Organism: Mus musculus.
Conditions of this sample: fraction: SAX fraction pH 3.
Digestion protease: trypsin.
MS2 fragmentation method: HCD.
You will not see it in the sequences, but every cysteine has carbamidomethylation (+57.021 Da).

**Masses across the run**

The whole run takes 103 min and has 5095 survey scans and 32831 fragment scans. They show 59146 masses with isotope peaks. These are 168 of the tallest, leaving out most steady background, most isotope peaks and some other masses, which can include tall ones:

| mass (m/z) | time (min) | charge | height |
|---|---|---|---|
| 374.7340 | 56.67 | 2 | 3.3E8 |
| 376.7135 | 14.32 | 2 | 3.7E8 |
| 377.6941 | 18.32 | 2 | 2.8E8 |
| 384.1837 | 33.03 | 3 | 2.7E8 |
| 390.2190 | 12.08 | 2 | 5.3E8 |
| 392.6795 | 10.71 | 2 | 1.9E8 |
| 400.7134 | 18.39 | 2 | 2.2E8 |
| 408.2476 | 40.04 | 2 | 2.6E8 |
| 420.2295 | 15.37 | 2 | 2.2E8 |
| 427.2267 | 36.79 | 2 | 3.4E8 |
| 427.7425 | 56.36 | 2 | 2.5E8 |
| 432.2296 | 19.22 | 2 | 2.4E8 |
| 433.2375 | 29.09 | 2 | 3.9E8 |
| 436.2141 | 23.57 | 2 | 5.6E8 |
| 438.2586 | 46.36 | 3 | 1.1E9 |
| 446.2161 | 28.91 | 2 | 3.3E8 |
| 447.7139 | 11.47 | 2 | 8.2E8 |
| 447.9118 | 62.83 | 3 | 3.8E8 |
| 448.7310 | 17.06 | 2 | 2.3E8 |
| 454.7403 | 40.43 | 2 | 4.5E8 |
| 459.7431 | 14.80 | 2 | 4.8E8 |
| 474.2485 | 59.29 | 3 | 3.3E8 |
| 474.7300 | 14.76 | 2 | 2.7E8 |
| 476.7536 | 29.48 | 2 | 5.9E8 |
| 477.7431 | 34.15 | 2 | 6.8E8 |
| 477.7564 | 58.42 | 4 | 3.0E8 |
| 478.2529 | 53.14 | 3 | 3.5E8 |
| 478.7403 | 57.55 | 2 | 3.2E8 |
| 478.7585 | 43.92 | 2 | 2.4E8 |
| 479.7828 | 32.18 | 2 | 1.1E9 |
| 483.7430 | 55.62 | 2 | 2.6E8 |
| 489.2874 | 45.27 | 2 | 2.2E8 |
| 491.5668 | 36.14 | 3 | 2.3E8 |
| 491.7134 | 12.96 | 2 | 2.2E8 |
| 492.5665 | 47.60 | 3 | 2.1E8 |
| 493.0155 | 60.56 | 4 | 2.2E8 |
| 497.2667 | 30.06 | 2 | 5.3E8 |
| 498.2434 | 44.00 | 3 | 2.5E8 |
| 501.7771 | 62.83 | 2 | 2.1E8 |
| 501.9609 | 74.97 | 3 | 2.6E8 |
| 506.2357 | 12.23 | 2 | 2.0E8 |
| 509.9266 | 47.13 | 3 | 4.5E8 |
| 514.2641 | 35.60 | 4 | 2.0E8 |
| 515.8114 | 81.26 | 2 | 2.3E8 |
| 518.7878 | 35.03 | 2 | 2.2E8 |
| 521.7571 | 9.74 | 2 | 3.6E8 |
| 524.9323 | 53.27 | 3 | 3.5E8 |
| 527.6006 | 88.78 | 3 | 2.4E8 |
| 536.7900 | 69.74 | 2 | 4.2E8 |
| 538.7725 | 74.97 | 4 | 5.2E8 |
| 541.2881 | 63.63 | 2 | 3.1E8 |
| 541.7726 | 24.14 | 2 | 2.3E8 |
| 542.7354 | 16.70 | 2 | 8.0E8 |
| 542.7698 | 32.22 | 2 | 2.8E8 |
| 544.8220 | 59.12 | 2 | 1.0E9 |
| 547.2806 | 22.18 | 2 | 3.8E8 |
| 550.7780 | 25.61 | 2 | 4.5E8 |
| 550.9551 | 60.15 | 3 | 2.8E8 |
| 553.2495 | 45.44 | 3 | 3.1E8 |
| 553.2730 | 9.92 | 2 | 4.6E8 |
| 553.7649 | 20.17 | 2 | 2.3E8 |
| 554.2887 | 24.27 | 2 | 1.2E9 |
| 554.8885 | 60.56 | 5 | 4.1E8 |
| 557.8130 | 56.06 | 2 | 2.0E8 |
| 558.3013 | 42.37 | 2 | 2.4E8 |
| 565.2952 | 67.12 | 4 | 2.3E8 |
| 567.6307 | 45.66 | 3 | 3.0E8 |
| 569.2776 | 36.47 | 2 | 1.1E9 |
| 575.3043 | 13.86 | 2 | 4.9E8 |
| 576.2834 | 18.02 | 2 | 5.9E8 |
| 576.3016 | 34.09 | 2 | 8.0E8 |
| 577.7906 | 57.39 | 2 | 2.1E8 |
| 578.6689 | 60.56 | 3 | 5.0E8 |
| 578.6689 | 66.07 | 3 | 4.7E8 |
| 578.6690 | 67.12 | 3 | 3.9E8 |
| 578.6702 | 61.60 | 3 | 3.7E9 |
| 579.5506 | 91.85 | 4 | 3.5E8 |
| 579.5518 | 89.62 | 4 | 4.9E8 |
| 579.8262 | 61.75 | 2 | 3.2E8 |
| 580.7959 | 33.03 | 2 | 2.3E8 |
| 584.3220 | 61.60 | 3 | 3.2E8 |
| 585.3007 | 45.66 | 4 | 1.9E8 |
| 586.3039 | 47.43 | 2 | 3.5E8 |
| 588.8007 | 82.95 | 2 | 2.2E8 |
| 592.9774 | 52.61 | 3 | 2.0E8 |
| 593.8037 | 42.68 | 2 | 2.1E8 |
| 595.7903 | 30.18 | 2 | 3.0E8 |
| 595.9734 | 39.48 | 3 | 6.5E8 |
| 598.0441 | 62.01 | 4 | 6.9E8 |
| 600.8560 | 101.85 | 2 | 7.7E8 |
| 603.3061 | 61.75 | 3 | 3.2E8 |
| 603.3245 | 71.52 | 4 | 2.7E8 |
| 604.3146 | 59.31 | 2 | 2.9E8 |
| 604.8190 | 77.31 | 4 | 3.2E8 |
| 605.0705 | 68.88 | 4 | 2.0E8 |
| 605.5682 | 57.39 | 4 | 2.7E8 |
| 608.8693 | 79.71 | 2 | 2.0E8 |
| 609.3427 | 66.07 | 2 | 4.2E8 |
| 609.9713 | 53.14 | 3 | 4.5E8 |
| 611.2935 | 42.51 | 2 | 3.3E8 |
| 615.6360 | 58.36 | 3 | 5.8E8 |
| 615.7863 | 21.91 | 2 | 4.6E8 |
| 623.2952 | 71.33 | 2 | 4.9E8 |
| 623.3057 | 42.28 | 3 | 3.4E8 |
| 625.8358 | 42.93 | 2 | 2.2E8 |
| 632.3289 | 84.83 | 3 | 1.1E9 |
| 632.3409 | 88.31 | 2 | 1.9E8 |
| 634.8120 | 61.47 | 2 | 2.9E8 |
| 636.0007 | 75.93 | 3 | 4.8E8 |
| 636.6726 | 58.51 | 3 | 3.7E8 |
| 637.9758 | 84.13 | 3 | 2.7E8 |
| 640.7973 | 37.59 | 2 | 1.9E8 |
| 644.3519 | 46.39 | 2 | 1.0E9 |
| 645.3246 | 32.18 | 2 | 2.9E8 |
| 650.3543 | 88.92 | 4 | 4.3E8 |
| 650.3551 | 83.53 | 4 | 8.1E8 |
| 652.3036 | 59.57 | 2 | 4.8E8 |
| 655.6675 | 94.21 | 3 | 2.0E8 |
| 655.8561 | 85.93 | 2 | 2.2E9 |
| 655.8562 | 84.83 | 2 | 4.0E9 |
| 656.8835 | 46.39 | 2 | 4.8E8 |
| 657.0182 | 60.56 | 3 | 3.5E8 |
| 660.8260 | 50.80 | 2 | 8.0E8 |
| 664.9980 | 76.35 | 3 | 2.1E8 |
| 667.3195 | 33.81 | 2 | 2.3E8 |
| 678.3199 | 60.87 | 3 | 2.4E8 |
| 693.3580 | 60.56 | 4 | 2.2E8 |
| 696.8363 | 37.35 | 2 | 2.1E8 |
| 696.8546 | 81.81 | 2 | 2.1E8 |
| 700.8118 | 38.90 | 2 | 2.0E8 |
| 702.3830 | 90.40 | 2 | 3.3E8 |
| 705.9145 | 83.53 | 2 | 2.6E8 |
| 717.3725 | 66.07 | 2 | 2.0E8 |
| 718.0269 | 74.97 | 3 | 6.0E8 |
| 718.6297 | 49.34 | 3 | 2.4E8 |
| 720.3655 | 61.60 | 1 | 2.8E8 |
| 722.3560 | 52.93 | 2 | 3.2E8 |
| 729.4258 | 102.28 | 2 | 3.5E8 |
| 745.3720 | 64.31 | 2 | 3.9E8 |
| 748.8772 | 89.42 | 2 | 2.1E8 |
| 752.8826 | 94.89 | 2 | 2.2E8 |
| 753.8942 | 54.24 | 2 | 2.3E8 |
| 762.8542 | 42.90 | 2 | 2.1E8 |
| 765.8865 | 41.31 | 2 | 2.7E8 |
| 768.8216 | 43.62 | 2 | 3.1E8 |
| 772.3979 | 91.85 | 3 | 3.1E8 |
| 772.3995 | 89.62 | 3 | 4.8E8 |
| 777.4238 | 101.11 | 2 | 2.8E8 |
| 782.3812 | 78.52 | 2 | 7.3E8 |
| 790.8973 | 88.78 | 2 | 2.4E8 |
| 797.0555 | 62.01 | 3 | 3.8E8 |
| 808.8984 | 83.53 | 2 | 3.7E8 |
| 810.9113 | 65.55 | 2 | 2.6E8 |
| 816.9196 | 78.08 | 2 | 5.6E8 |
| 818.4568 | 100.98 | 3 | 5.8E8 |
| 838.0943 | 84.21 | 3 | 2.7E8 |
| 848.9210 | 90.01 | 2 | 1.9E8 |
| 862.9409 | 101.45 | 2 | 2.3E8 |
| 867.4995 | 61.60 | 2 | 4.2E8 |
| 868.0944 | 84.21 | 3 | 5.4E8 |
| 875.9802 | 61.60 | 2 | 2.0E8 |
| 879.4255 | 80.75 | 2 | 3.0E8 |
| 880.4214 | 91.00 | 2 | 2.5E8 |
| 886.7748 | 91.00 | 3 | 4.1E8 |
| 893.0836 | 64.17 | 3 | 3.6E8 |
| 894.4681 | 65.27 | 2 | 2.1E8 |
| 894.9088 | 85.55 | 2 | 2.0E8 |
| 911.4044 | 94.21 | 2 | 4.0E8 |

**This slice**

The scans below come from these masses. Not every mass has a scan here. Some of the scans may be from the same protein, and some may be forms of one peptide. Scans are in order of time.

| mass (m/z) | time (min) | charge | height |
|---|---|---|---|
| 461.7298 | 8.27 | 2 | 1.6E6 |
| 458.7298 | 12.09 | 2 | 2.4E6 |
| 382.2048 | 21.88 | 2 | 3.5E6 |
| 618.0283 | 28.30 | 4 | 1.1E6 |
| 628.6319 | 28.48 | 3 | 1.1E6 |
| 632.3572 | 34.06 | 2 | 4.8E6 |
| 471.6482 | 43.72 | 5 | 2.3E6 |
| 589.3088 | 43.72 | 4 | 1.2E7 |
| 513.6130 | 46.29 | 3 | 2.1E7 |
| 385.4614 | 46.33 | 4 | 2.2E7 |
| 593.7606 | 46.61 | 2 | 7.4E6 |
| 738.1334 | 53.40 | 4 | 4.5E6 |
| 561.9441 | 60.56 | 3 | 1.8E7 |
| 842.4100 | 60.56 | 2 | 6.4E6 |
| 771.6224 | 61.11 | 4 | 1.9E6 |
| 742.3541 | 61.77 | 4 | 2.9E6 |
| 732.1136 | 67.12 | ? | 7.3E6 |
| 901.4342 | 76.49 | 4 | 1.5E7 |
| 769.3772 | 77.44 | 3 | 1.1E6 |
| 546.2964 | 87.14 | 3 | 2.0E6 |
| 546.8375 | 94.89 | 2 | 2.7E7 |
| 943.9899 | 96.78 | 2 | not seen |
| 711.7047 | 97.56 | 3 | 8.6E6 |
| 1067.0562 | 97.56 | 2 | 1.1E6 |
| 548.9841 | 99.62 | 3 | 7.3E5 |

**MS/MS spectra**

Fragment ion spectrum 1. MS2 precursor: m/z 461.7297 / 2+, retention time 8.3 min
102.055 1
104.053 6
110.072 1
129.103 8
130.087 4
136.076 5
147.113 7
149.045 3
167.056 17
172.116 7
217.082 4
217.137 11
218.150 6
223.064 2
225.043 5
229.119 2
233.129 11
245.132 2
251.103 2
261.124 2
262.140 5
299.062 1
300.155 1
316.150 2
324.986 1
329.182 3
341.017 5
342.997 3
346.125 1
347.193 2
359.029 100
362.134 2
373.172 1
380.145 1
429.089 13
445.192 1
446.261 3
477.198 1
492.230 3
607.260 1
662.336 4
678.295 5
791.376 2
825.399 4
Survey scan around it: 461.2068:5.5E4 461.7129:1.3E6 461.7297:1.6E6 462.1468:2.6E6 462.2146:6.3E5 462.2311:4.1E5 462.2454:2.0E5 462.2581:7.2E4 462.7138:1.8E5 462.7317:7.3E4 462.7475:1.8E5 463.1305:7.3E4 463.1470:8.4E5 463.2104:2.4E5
Sequences that fit:
#1 PYSEVEAK (99%)
Protein: NEDD4-binding protein 2-like 2 (N4bp2l2, Q8JZS6)
Interpreted peaks: 102.055 imm(E), 129.103 y1-H2O+, 130.087 y1-NH3+, 136.076 imm(Y), 147.113 y1+, 218.150 y2+, 233.129 a2+, 261.124 b2+, 329.182 y3-H2O+, 347.193 y3+, 446.261 y4+, 477.198 b4+, 662.336 y6+, 825.399 y7+
Likely also present: MLADTEDK, 2+, precursor 461.71. Ions: 245.132 b2+, 262.140 y2+, 492.230 y4+, 607.260 y5+, 678.295 y6+, 791.376 y7+

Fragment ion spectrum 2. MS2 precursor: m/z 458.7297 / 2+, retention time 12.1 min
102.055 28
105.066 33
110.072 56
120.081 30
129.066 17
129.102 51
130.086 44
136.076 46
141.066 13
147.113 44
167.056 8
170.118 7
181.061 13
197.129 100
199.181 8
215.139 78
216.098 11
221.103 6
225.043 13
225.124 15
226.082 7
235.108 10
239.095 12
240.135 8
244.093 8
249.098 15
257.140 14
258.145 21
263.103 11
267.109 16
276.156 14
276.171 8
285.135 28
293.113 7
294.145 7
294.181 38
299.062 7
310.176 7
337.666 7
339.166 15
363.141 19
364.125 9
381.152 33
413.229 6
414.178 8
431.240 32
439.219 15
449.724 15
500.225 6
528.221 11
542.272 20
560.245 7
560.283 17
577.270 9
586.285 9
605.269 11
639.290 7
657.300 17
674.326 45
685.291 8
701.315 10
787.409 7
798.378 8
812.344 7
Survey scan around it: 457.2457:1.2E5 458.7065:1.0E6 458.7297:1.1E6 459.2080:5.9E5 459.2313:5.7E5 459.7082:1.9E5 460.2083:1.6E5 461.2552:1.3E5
Sequences that fit:
#1 ELNEHFK (99%)
Protein: Sulfate transporter (Slc26a2, Q62273)
Interpreted peaks: 102.055 a1+, 110.072 imm(H), 120.081 imm(F), 129.102 y1-H2O+, 130.086 y1-NH3+, 147.113 y1+, 215.139 a2+, 216.098 int NE-CO, 225.124 b2-H2O+, 226.082 int NE-H2O, 244.093 int NE, 249.098 int EH-H2O, 257.140 int HF-CO, 267.109 int EH, 276.171 y2-H2O+, 285.135 int HF, 294.181 y2+, 337.666 y5++, 339.166 b3-H2O+, 363.141 int NEH-H2O, 381.152 int NEH, 413.229 y3-H2O+, 414.178 int EHF, 431.240 y3+, 449.724 precursor-H2O++, 528.221 int NEHF, 542.272 y4-H2O+, 560.283 y4+, 605.269 b5-H2O+, 657.300 y5-NH3+, 674.326 y5+, 787.409 y6+

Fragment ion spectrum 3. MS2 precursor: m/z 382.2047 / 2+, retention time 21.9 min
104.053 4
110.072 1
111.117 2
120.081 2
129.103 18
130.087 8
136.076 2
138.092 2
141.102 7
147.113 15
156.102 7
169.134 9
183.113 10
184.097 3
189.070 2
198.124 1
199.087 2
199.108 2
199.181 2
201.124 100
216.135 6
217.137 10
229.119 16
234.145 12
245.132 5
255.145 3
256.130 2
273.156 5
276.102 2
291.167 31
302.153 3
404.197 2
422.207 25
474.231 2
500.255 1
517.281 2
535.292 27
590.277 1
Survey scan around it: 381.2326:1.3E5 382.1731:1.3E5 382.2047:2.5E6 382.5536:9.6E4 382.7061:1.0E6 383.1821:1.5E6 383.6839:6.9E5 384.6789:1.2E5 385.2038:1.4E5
Sequences that fit:
#1 DLLMGSK (99%)
Protein: Choline dehydrogenase, mitochondrial (Chdh, Q8BJ64)
Interpreted peaks: 104.053 imm(M), 129.103 y1-H2O+, 130.087 y1-NH3+, 147.113 y1+, 189.070 int MG, 201.124 a2+, 216.135 y2-H2O+, 217.137 int LM-CO, 229.119 b2+, 234.145 y2+, 245.132 int LM, 273.156 y3-H2O+, 276.102 int MGS, 291.167 y3+, 302.153 int LMG, 404.197 y4-H2O+, 422.207 y4+, 517.281 y5-H2O+, 535.292 y5+

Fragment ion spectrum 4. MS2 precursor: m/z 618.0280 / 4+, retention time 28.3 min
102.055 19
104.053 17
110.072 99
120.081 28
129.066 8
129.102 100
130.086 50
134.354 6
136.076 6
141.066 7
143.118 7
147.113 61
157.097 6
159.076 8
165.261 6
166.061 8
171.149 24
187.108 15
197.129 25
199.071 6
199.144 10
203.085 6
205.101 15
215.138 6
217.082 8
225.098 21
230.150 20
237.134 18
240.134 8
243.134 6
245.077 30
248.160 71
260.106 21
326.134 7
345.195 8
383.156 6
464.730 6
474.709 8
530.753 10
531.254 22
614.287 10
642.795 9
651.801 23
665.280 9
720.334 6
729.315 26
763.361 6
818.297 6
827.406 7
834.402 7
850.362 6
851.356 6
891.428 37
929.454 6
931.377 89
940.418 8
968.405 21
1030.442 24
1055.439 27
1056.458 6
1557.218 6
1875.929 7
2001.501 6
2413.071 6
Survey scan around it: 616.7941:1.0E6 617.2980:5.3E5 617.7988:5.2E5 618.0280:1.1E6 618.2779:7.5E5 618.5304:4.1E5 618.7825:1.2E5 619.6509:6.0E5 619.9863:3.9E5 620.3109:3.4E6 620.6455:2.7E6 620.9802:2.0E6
Sequences that fit:
#1 LNRDDDSDVHSPRYSFSDDTK (90%)
Protein: Sorbin and SH3 domain-containing protein 1 (Sorbs1, Q62417)
Interpreted peaks: 110.072 imm(H), 120.081 imm(F), 129.102 y1-H2O+, 130.086 y1-NH3+, 136.076 imm(Y), 147.113 y1+, 199.071 int DT-H2O, 217.082 int DT, 225.098 int HS, 230.150 y2-H2O+, 237.134 int VH, 248.160 y2+, 614.287 b5+, 642.795 y11-H2O++, 651.801 y11++, 720.334 y12++, 729.315 b6+, 931.377 b8+, 1030.442 b9+

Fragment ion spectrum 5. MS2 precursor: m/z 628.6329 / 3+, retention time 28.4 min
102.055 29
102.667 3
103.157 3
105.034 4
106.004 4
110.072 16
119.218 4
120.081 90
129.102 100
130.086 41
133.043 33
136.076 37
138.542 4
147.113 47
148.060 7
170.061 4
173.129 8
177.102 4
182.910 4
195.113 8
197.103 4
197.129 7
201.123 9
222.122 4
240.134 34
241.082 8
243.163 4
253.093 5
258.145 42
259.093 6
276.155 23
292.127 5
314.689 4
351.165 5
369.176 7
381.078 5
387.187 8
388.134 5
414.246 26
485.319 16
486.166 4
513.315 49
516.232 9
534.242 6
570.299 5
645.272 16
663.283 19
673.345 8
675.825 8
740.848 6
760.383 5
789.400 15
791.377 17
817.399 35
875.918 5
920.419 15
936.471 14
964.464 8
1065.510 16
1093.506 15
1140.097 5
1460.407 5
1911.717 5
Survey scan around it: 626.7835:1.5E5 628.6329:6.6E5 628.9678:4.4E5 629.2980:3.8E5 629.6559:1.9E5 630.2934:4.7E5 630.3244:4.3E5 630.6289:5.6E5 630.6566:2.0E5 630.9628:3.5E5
Sequences that fit:
#1 GRSLVCSGFEKEEEEK (99%)
Protein: Cx9C motif-containing protein 4 (Cmc4, Q61908)
Interpreted peaks: 102.055 imm(E), 120.081 imm(F), 129.102 y1-H2O+, 130.086 y1-NH3+, 133.043 imm(C(cam)), 147.113 y1+, 173.129 int SL-CO, 197.103 b2-NH3+, 201.123 int SL, 241.082 int EE-H2O, 258.145 y2-H2O+, 259.093 int EE, 276.155 y2+, 292.127 int SGF, 387.187 y3-H2O+, 388.134 int EEE, 414.246 b4+, 485.319 a5+, 513.315 b5+, 516.232 y4-H2O+, 534.242 y4+, 645.272 y5-H2O+, 663.283 y5+, 673.345 b6+, 675.825 b12++, 760.383 b7+, 789.400 a8+, 791.377 y6+, 817.399 b8+, 920.419 y7+, 936.471 a9+, 964.464 b9+, 1065.510 a10+, 1093.506 b10+

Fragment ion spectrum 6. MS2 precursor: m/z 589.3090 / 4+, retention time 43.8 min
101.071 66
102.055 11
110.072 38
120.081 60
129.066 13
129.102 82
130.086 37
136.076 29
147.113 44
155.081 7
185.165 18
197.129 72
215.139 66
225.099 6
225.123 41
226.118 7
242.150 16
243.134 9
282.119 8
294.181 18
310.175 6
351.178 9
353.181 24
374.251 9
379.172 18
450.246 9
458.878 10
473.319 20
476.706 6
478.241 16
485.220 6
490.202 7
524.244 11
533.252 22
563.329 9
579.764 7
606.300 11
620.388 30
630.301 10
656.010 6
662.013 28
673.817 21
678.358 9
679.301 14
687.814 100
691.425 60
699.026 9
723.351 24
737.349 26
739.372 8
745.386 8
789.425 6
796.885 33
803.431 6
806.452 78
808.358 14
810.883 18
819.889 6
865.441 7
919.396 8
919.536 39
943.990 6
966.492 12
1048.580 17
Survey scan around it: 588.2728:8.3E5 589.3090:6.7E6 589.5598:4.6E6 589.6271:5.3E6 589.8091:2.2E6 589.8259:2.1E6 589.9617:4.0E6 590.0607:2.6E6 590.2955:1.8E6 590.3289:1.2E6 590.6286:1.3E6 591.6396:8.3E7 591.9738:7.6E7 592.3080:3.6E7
Sequences that fit:
#1 ELQPGSHVQSDKEIDAFVRAK (99%)
Protein: Choline dehydrogenase, mitochondrial (Chdh, Q8BJ64)
Interpreted peaks: 101.071 imm(Q), 102.055 a1+, 110.072 imm(H), 120.081 imm(F), 129.102 y1-H2O+, 130.086 y1-NH3+, 147.113 y1+, 155.081 int PG, 215.139 a2+, 225.099 int SH, 225.123 b2-H2O+, 226.118 int QP, 242.150 int LQ, 243.134 b2+, 282.119 int GSH, 353.181 b3-H2O+, 374.251 y3+, 379.172 int PGSH, 473.319 y4+, 478.241 int PGSHV, 606.300 int PGSHVQ, 620.388 y5+, 662.013 y18+++, 691.425 y6+, 745.386 y13-NH3++, 789.425 y7-NH3+, 803.431 y14++, 806.452 y7+, 919.536 y8+, 943.990 y17++, 1048.580 y9+

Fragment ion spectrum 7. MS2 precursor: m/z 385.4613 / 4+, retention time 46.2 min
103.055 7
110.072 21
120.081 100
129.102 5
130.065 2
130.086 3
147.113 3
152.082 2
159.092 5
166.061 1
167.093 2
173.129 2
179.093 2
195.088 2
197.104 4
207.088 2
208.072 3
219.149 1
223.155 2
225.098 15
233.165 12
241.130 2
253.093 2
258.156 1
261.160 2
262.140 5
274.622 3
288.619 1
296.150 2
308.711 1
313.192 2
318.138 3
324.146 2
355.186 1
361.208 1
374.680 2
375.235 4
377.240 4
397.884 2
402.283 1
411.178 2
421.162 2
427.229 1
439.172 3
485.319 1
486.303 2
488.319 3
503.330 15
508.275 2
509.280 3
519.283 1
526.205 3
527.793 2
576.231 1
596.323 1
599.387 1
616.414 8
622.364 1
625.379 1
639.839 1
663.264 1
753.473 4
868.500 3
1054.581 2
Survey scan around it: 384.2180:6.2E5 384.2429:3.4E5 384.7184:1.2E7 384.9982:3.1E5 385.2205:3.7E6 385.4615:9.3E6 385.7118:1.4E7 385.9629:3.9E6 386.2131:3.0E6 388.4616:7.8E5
Sequences that fit:
#1 FLSHWDHITRVK (99%)
Protein: Enoyl-CoA hydratase, mitochondrial (Echs1, Q8BH95)
Interpreted peaks: 110.072 imm(H), 120.081 imm(F), 129.102 y1-H2O+, 130.086 y1-NH3+, 147.113 y1+, 159.092 imm(W), 197.104 int SH-CO, 207.088 int SH-H2O, 225.098 int SH, 233.165 a2+, 253.093 int DH, 258.156 int TR, 261.160 b2+, 296.150 int HW-CO, 308.711 y5++, 324.146 int HW, 377.240 y6++, 397.884 y9+++, 402.283 y3+, 411.178 int SHW, 439.172 int HWD, 485.319 y4-H2O+, 486.303 y4-NH3+, 503.330 y4+, 519.283 y8-NH3++, 526.205 int SHWD, 527.793 y8++, 576.231 int HWDH, 596.323 y9++, 599.387 y5-NH3+, 616.414 y5+, 639.839 y10++, 753.473 y6+, 868.500 y7+, 1054.581 y8+

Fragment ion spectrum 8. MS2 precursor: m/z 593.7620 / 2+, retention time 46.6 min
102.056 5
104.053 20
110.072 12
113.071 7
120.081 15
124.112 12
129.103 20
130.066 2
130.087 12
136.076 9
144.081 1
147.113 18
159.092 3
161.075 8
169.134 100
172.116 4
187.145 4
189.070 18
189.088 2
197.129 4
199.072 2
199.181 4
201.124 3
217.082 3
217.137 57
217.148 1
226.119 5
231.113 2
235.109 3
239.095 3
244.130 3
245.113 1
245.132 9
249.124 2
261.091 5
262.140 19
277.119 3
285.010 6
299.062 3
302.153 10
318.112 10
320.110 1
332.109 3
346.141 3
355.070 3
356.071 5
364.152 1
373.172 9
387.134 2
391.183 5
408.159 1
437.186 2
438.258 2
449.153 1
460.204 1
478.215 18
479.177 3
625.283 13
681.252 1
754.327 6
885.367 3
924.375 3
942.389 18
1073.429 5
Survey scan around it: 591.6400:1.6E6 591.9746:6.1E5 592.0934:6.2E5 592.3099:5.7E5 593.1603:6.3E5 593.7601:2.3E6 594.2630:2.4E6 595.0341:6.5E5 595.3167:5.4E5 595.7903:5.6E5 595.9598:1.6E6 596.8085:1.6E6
Sequences that fit:
#1 IMGMEFSEDK (99%)
Protein: Mitogen-activated protein kinase 13 (Mapk13, Q9Z1B7)
Interpreted peaks: 102.056 imm(E), 104.053 imm(M), 120.081 imm(F), 129.103 y1-H2O+, 130.087 y1-NH3+, 147.113 y1+, 161.075 int MG-CO, 189.070 int MG, 189.088 int SE-CO, 199.072 int SE-H2O, 217.082 int SE, 217.137 a2+, 235.109 int FS, 244.130 y2-H2O+, 245.113 y2-NH3+, 245.132 b2+, 249.124 int EF-CO, 261.091 int ME, 262.140 y2+, 277.119 int EF, 302.153 b3+, 318.112 int GME, 320.110 int MGM, 332.109 int SED, 346.141 int EFS-H2O, 364.152 int EFS, 373.172 y3-H2O+, 391.183 y3+, 408.159 int MEF, 449.153 int MGME, 460.204 y4-H2O+, 478.215 y4+, 479.177 int FSED, 625.283 y5+, 754.327 y6+, 885.367 y7+, 924.375 y8-H2O+, 942.389 y8+, 1073.429 y9+

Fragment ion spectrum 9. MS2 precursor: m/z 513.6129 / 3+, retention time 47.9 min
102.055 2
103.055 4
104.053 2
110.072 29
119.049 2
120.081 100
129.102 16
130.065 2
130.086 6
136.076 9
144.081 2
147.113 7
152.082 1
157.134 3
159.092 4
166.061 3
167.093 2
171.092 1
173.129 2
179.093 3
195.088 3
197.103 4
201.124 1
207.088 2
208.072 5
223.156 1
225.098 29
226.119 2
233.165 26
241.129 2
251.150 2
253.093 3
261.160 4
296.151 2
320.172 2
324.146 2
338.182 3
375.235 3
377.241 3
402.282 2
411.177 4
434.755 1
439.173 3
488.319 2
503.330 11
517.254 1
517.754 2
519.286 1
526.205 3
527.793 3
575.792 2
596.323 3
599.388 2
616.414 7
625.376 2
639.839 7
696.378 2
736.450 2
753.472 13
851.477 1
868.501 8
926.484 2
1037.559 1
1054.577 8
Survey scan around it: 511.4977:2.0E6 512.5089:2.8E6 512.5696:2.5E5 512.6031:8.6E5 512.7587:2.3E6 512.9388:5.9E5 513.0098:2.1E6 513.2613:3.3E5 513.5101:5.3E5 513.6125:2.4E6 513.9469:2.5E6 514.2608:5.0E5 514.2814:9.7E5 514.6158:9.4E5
Same neutral mass as scan 7, at another charge, but 2 min later. The peaks in common include scan 7's y5+, y6+, y6++, y7+, y8+, y8++, y9++ and y10++.
Sequences that fit:
#1 FLSHWDHITRVK (99%)
Protein: Enoyl-CoA hydratase, mitochondrial (Echs1, Q8BH95)
Interpreted peaks: 110.072 imm(H), 120.081 imm(F), 129.102 y1-H2O+, 130.086 y1-NH3+, 147.113 y1+, 159.092 imm(W), 173.129 int LS-CO, 197.103 int SH-CO, 201.124 int LS, 207.088 int SH-H2O, 223.156 int HI-CO, 225.098 int SH, 233.165 a2+, 251.150 int HI, 253.093 int DH, 261.160 b2+, 296.151 int HW-CO, 320.172 int LSH-H2O, 324.146 int HW, 338.182 int LSH, 377.241 y6++, 402.282 y3+, 411.177 int SHW, 434.755 y7++, 439.173 int HWD, 503.330 y4+, 519.286 y8-NH3++, 526.205 int SHWD, 527.793 y8++, 596.323 y9++, 599.388 y5-NH3+, 616.414 y5+, 639.839 y10++, 696.378 y11++, 736.450 y6-NH3+, 753.472 y6+, 851.477 y7-NH3+, 868.501 y7+, 1037.559 y8-NH3+, 1054.577 y8+

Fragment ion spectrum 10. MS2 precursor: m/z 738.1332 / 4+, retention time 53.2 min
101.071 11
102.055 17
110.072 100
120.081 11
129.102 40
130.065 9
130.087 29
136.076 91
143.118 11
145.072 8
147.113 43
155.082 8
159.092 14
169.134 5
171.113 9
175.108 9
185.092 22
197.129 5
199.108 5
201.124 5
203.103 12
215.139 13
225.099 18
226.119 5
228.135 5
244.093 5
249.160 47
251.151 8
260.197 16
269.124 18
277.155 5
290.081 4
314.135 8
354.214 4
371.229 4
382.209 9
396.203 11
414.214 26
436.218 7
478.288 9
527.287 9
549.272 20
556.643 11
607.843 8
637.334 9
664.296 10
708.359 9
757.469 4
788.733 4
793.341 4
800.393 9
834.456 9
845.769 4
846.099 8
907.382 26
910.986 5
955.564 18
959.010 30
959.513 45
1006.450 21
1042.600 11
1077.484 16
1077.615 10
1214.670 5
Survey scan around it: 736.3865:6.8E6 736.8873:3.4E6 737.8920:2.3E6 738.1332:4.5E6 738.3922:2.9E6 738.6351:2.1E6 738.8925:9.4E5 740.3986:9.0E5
Sequences that fit:
#1 YIHSAGIVHRDLKPGNLAVNEDCELK at M+1 (90%)
Protein: Mitogen-activated protein kinase 13 (Mapk13, Q9Z1B7)
Interpreted peaks: 102.055 imm(E), 110.072 imm(H), 129.102 y1-H2O+, 130.087 y1-NH3+, 136.076 imm(Y), 143.118 int GI-CO, 147.113 y1+, 155.082 int PG, 171.113 int GI, 225.099 int HS, 228.135 int NL, 244.093 int NE, 249.160 a2+, 251.151 int IH, 260.197 y2+, 269.124 int PGN, 277.155 b2+, 290.081 int CE, 371.229 y3-H2O+, 382.209 int PGNL, 396.203 b3-H2O+, 414.214 b3+, 549.272 y4+, 664.296 y5+, 793.341 y6+, 845.769 y23+++, 846.099 y23+++ isotope, 907.382 y7+, 1006.450 y8+, 1077.484 y9+

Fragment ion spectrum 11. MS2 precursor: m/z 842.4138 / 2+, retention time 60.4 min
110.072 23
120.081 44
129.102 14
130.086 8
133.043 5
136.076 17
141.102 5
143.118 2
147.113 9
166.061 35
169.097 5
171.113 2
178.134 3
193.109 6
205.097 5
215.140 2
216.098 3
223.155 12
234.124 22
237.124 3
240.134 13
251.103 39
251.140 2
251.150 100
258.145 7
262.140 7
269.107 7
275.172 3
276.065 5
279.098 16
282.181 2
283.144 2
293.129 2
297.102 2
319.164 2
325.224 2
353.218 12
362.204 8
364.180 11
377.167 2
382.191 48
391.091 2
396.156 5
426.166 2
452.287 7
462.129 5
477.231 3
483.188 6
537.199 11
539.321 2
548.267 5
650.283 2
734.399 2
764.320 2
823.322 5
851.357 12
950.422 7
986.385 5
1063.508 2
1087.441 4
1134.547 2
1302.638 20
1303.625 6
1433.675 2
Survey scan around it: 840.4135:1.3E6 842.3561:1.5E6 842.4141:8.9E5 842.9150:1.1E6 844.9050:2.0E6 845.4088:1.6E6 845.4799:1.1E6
Sequences that fit:
#1 IHMPAALVSNLCDDK (99%)
Protein: Choline dehydrogenase, mitochondrial (Chdh, Q8BJ64)
Interpreted peaks: 110.072 imm(H), 129.102 y1-H2O+, 130.086 y1-NH3+, 133.043 imm(C(cam)), 141.102 int PA-CO, 147.113 y1+, 169.097 int PA, 223.155 a2+, 240.134 int PAA, 251.150 b2+, 262.140 y2+, 269.107 int HM, 276.065 int CD, 353.218 int PAAL, 364.180 b3-H2O+, 377.167 y3+, 382.191 b3+, 391.091 int CDD, 452.287 int PAALV, 537.199 y4+, 539.321 int PAALVS, 650.283 y5+, 734.399 b7+, 764.320 y6+, 851.357 y7+, 950.422 y8+, 1063.508 y9+, 1134.547 y10+, 1302.638 y12+, 1433.675 y13+
Likely also present: DYFGLTYCDADSQK, 2+, precursor 841.85. Ions: 275.172 y2+, 279.098 b2+, 362.204 y3+, 426.166 b3+, 477.231 y4+, 483.188 b4+, 548.267 y5+, 823.322 y7+, 986.385 y8+, 1087.441 y9+

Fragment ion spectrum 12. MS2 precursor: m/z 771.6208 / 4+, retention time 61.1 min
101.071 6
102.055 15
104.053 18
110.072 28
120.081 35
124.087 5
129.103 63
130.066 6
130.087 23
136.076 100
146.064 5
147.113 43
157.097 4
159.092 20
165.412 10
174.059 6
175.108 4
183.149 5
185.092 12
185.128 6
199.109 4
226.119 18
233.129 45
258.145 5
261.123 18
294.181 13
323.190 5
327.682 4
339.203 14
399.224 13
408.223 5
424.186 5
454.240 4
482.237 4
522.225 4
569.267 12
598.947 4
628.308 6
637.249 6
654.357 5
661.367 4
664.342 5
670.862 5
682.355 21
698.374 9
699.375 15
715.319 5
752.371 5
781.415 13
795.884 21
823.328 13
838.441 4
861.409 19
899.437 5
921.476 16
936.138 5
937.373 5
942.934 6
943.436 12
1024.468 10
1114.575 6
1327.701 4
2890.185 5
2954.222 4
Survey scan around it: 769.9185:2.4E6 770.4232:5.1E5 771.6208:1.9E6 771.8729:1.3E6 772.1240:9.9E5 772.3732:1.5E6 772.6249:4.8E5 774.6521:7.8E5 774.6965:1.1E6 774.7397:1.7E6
Sequences that fit:
#1 TTAAHSLVGTPYYMSPERIHENGYNFK (99%)
Protein: Serine/threonine-protein kinase Nek7 (Nek7, Q9ES74) (or a close relative)
Interpreted peaks: 102.055 imm(E), 104.053 imm(M), 110.072 imm(H), 120.081 imm(F), 129.103 y1-H2O+, 130.087 y1-NH3+, 136.076 imm(Y), 147.113 y1+, 157.097 int VG, 175.108 a2+, 185.092 b2-H2O+, 199.109 int TP, 233.129 int PY-CO, 258.145 int VGT, 261.123 int PY, 294.181 y2+, 408.223 y3+, 424.186 int PYY, 454.240 a5+, 482.237 b5+, 569.267 b6+, 628.308 y5+, 654.357 a7+, 664.342 b7-H2O+, 682.355 b7+, 752.371 y12++, 781.415 b8+, 795.884 y13++, 838.441 b9+, 861.409 y14++, 921.476 b10-H2O+, 942.934 y15++, 943.436 y15++ isotope, 1024.468 y16++

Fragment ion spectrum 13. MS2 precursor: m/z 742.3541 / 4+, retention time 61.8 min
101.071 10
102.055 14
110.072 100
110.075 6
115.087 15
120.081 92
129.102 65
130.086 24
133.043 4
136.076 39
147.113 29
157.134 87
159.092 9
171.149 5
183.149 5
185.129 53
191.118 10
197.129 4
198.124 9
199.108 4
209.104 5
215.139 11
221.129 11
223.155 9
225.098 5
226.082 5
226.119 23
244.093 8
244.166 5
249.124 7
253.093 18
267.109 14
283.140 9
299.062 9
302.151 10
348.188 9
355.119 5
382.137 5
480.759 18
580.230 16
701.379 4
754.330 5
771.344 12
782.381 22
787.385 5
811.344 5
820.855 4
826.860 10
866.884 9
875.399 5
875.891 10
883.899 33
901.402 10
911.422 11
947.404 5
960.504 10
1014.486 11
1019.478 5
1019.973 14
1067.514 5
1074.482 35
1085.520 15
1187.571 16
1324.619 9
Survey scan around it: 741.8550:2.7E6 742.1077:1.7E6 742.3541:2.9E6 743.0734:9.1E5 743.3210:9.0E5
Sequences that fit:
#1 LAFTLDHETGLPQGCHIYEYRDSNK at M+2 (99%)
Protein: DIS3-like exonuclease 2 (Dis3l2, Q8CI75)
Interpreted peaks: 101.071 imm(Q), 102.055 imm(E), 110.072 imm(H), 120.081 imm(F), 129.102 y1-H2O+, 130.086 y1-NH3+, 133.043 imm(C(cam)), 136.076 imm(Y), 147.113 y1+, 157.134 a2+, 185.129 b2+, 197.129 int TL-H2O, 198.124 int PQ-CO, 215.139 int TL, 221.129 int FT-CO, 225.098 int DH-CO, 226.119 int PQ, 249.124 int FT, 253.093 int DH, 267.109 int HE, 283.140 int PQG, 348.188 y3+, 355.119 int GCH, 382.137 int DHE, 580.230 int PQGCH, 771.344 y12++, 782.381 y6+, 826.860 y13-NH3++, 883.899 y14++, 911.422 y7+, 1019.478 y17++, 1019.973 y17++ isotope, 1067.514 b10-H2O+, 1074.482 y8+, 1085.520 b10+, 1187.571 y9+, 1324.619 y10+

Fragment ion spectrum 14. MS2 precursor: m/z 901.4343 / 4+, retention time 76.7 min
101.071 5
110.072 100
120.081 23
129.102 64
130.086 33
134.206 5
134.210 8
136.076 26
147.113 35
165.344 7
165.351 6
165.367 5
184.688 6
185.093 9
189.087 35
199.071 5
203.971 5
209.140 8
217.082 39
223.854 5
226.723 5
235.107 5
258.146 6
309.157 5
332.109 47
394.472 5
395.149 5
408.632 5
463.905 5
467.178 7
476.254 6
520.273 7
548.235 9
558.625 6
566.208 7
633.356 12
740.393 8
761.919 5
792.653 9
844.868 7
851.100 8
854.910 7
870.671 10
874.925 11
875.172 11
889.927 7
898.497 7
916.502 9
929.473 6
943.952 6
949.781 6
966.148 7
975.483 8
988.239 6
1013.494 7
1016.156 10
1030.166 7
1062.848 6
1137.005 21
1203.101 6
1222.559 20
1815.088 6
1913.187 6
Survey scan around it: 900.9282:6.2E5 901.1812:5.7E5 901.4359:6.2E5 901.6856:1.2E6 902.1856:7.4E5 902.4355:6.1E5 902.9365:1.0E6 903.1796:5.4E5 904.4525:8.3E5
Sequences that fit: unassigned

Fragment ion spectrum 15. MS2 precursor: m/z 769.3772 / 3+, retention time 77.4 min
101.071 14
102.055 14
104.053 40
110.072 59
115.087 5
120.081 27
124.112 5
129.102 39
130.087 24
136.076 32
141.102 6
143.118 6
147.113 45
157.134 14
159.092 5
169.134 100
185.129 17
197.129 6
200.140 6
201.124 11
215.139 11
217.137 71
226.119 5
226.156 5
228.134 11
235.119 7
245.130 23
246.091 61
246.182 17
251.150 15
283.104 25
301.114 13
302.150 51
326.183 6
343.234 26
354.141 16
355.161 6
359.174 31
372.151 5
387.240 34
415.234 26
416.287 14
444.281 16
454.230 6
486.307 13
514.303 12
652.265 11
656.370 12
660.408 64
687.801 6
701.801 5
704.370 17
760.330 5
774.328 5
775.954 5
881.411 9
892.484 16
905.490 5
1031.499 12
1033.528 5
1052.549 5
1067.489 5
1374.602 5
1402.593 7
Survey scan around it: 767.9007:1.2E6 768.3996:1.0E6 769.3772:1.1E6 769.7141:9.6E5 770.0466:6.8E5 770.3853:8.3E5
Sequences that fit:
#1 IMGYDWAERCQHVPFGIVK (90%)
Protein: Probable arginine--tRNA ligase, mitochondrial (Rars2, Q3U186)
Interpreted peaks: 101.071 imm(Q), 102.055 imm(E), 104.053 imm(M), 110.072 imm(H), 120.081 imm(F), 129.102 y1-H2O+, 130.087 y1-NH3+, 136.076 imm(Y), 147.113 y1+, 159.092 imm(W), 169.134 int VP-CO, 197.129 int VP, 217.137 a2+, 245.130 b2+, 246.182 y2+, 302.150 b3+, 415.234 int PFGI, 416.287 y4+, 514.303 int PFGIV, 660.408 y6+, 774.328 b12++, 1031.499 y17++

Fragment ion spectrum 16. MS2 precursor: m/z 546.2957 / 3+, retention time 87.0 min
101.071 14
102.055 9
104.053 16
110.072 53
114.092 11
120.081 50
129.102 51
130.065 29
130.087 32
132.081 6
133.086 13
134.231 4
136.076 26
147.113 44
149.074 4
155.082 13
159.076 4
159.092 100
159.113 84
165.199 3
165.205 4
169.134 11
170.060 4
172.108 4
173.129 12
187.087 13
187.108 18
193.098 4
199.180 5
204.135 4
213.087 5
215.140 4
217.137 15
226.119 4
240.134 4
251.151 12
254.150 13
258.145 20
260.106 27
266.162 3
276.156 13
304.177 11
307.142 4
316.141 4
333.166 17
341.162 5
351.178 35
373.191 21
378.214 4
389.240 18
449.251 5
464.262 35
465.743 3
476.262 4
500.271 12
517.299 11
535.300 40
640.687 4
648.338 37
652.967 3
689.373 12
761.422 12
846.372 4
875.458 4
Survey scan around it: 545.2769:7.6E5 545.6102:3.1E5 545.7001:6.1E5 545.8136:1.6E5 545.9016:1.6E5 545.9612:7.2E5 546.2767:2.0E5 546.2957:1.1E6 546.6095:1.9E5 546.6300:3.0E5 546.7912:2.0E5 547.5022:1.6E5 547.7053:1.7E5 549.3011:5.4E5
Sequences that fit: unidentified

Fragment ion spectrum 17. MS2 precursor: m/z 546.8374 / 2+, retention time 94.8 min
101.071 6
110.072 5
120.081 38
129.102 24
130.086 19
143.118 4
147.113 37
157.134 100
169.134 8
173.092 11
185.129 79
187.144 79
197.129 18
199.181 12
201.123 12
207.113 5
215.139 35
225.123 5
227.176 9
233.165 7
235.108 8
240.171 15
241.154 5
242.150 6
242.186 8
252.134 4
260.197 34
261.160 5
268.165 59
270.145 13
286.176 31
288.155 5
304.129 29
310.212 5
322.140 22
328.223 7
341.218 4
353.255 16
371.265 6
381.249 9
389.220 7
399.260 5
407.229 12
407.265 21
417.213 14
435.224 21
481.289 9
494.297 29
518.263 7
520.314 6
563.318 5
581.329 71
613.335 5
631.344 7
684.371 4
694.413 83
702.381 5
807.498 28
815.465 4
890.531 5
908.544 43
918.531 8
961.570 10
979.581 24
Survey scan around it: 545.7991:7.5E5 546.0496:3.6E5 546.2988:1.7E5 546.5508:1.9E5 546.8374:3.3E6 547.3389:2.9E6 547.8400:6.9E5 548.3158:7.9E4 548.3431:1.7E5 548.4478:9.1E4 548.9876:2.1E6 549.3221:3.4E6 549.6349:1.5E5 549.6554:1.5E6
Sequences that fit:
#1 IATLISSFLK (99%)
Protein: Phosphoacetylglucosamine mutase (Pgm3, Q9CYR6)
Interpreted peaks: 120.081 imm(F), 129.102 y1-H2O+, 130.086 y1-NH3+, 147.113 y1+, 157.134 a2+, 173.092 int AT, 185.129 b2+, 187.144 int TL-CO, 197.129 int TL-H2O, 199.181 int LI-CO, 201.123 int IS, 207.113 int SF-CO, 215.139 int TL, 227.176 int LI, 233.165 int FL-CO, 235.108 int SF, 242.186 y2-H2O+, 260.197 y2+, 261.160 int FL, 268.165 b3-H2O+, 270.145 int ISS-H2O, 286.176 b3+, 288.155 int ISS, 304.129 int SSF-H2O, 310.212 int TLI-H2O, 322.140 int SSF, 328.223 int TLI, 371.265 a4+, 381.249 b4-H2O+, 399.260 b4+, 407.265 y3+, 435.224 int ISSF, 481.289 y9-H2O++, 494.297 y4+, 563.318 y5-H2O+, 581.329 y5+, 694.413 y6+, 807.498 y7+, 815.465 b8-H2O+, 890.531 y8-H2O+, 908.544 y8+, 961.570 y9-H2O+, 979.581 y9+

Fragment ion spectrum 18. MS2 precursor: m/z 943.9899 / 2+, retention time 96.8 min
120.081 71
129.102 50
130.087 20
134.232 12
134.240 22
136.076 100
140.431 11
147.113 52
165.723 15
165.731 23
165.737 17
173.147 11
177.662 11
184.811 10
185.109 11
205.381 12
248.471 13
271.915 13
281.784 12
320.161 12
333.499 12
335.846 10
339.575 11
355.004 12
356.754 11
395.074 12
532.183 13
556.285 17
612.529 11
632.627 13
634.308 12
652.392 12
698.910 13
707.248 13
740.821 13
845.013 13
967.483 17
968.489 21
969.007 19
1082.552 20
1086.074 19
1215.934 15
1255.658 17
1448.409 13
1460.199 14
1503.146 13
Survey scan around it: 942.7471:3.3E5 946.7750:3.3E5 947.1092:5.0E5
Sequences that fit: none found

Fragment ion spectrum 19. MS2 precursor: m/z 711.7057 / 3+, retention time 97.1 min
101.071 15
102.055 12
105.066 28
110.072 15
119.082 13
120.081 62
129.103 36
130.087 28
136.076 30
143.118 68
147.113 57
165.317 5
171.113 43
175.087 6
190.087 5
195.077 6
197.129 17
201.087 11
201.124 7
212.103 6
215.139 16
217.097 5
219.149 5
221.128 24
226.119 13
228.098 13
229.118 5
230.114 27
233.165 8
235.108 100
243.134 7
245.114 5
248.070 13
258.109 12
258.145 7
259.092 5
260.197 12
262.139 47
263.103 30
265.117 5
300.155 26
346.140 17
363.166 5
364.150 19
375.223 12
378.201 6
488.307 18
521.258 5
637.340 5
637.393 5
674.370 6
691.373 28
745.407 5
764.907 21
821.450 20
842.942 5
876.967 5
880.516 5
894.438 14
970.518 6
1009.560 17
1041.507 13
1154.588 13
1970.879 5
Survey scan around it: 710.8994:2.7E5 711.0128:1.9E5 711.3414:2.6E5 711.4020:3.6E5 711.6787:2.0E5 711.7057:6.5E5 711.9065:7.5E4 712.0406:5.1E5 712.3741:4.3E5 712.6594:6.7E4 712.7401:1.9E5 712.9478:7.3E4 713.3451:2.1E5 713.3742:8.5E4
Sequences that fit:
#1 DFTQLFPRASPQAADLLDK (99%)
Protein: Mitogen-activated protein kinase 13 (Mapk13, Q9Z1B7)
Interpreted peaks: 101.071 imm(Q), 120.081 imm(F), 129.103 y1-H2O+, 130.087 y1-NH3+, 147.113 y1+, 201.124 int DL-CO, 212.103 int TQ-H2O, 226.119 int PQ, 229.118 int DL, 230.114 int TQ, 235.108 a2+, 245.114 y2-NH3+, 258.109 int AAD, 262.139 y2+, 263.103 b2+, 300.155 int ADL, 346.140 b3-H2O+, 364.150 b3+, 375.223 y3+, 488.307 y4+, 637.340 int PRASPQ, 674.370 y6+, 691.373 y13++, 745.407 y7+, 764.907 y14++, 821.450 y15++, 876.967 y16-NH3++, 970.518 y9+

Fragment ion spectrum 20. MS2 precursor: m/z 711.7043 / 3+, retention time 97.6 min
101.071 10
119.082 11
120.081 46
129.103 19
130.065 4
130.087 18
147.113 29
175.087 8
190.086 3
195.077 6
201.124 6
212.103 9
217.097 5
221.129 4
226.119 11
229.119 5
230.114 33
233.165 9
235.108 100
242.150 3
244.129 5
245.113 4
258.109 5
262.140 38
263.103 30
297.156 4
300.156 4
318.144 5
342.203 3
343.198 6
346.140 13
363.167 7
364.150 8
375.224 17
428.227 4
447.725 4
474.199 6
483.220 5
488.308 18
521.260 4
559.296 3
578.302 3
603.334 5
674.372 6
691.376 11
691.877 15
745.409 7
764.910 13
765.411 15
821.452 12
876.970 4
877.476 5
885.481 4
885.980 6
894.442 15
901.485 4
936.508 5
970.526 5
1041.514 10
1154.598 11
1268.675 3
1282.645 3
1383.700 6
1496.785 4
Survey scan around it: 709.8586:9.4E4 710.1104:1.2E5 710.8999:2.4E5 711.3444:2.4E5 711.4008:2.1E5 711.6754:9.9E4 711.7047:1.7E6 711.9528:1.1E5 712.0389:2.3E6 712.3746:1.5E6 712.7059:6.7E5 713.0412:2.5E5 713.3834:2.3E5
Same precursor as scan 19. The peaks in common include scan 19's y3+, y4+, y6+, y7+, y9+, y13++, y14++ and y15++.
Sequences that fit:
#1 DFTQLFPRASPQAADLLDK (99%)
Protein: Mitogen-activated protein kinase 13 (Mapk13, Q9Z1B7)
Interpreted peaks: 101.071 imm(Q), 120.081 imm(F), 129.103 y1-H2O+, 130.087 y1-NH3+, 147.113 y1+, 201.124 int DL-CO, 212.103 int TQ-H2O, 226.119 int PQ, 229.119 int DL, 230.114 int TQ, 235.108 a2+, 242.150 int QL, 244.129 y2-H2O+, 245.113 y2-NH3+, 258.109 int AAD, 262.140 y2+, 263.103 b2+, 297.156 int PQA, 300.156 int ADL, 342.203 int DLL, 343.198 int TQL, 346.140 b3-H2O+, 364.150 b3+, 375.224 y3+, 474.199 b4-H2O+, 483.220 int PQAAD, 488.308 y4+, 603.334 y5+, 674.372 y6+, 691.376 y13++, 691.877 y13++ isotope, 745.409 y7+, 764.910 y14++, 765.411 y14++ isotope, 821.452 y15++, 876.970 y16-NH3++, 877.476 y16-NH3++ isotope, 885.481 y16++, 885.980 y16++ isotope, 970.526 y9+

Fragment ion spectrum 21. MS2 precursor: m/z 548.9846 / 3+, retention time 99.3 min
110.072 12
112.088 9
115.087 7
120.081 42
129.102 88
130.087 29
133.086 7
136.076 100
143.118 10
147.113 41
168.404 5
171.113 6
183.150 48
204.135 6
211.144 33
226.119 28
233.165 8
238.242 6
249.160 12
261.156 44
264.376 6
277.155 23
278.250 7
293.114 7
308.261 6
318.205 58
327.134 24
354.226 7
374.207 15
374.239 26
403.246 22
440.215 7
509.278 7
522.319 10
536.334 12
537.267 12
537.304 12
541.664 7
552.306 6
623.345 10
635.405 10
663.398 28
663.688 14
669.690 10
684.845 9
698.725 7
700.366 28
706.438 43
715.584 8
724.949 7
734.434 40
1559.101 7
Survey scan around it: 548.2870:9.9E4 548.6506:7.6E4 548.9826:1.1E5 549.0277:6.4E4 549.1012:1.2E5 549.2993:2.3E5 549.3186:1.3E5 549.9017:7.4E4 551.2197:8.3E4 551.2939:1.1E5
Sequences that fit:
#1 VFRFIAPLYYINK at M+1 (99%)
Protein: Sulfate transporter (Slc26a2, Q62273)
Interpreted peaks: 112.088 imm(R-NH3), 120.081 imm(F), 129.102 y1-H2O+, 130.087 y1-NH3+, 136.076 imm(Y), 147.113 y1+, 261.156 y2+, 374.207 int PLY, 374.239 y3+, 403.246 b3+, 440.215 int LYY, 537.267 int PLYY, 537.304 y4+, 635.405 a5+, 663.398 b5+, 700.366 y5+, 706.438 a6+, 734.434 b6+

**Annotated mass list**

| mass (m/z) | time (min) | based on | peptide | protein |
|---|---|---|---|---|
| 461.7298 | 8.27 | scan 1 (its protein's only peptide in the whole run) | PYSEVEAK | N4bp2l2 (rests on one peptide) |
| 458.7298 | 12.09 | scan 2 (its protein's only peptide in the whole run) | ELNEHFK | Slc26a2 (rests on one peptide) |
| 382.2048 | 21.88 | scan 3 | DLLMGSK | Chdh |
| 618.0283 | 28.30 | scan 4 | LNRDDDSDVHSPRYSFSDDTK | Sorbs1 |
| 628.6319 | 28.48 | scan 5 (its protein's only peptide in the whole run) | GRSLVCSGFEKEEEEK | Cmc4 (rests on one peptide) |
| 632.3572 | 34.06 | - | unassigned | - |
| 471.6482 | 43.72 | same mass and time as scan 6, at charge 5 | ELQPGSHVQSDKEIDAFVRAK | Chdh |
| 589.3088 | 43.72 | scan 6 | ELQPGSHVQSDKEIDAFVRAK | Chdh |
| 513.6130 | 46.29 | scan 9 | FLSHWDHITRVK | Echs1 |
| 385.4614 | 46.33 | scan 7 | FLSHWDHITRVK | Echs1 |
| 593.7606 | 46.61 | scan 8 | IMGMEFSEDK | Mapk13 |
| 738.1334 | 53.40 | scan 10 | YIHSAGIVHRDLKPGNLAVNEDCELK at M+1 | Mapk13 |
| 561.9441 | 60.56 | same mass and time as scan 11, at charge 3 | IHMPAALVSNLCDDK | Chdh |
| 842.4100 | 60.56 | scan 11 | IHMPAALVSNLCDDK | Chdh |
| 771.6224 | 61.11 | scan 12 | TTAAHSLVGTPYYMSPERIHENGYNFK | Nek7 (or a close relative) |
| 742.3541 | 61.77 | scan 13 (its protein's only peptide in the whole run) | LAFTLDHETGLPQGCHIYEYRDSNK at M+2 | Dis3l2 (rests on one peptide) |
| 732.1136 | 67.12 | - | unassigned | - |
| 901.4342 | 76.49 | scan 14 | unassigned | - |
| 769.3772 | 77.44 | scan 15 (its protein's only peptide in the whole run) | IMGYDWAERCQHVPFGIVK | Rars2 (rests on one peptide) |
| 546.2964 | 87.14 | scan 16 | unassigned | - |
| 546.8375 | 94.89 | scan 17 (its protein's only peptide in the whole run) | IATLISSFLK | Pgm3 (rests on one peptide) |
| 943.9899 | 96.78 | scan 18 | unassigned | - |
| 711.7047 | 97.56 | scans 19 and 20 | DFTQLFPRASPQAADLLDK | Mapk13 |
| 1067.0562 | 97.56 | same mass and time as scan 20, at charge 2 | DFTQLFPRASPQAADLLDK | Mapk13 |
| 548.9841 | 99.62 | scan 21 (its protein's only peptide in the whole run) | VFRFIAPLYYINK at M+1 | Slc26a2 (rests on one peptide) |

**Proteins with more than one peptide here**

- Scans 2 and 21: 2 peptides of Sulfate transporter (Slc26a2, Q62273). These scans cover residues 320-326 and 580-592 of its 739 residues.
- Scans 3, 6 and 11: 3 peptides of Choline dehydrogenase, mitochondrial (Chdh, Q8BJ64). These scans cover residues 78-84, 90-104 and 487-507 of its 596 residues.
- Scans 8, 10, 19 and 20: 3 peptides of Mitogen-activated protein kinase 13 (Mapk13, Q9Z1B7). These scans cover residues 117-126, 140-165 and 269-287 of its 366 residues.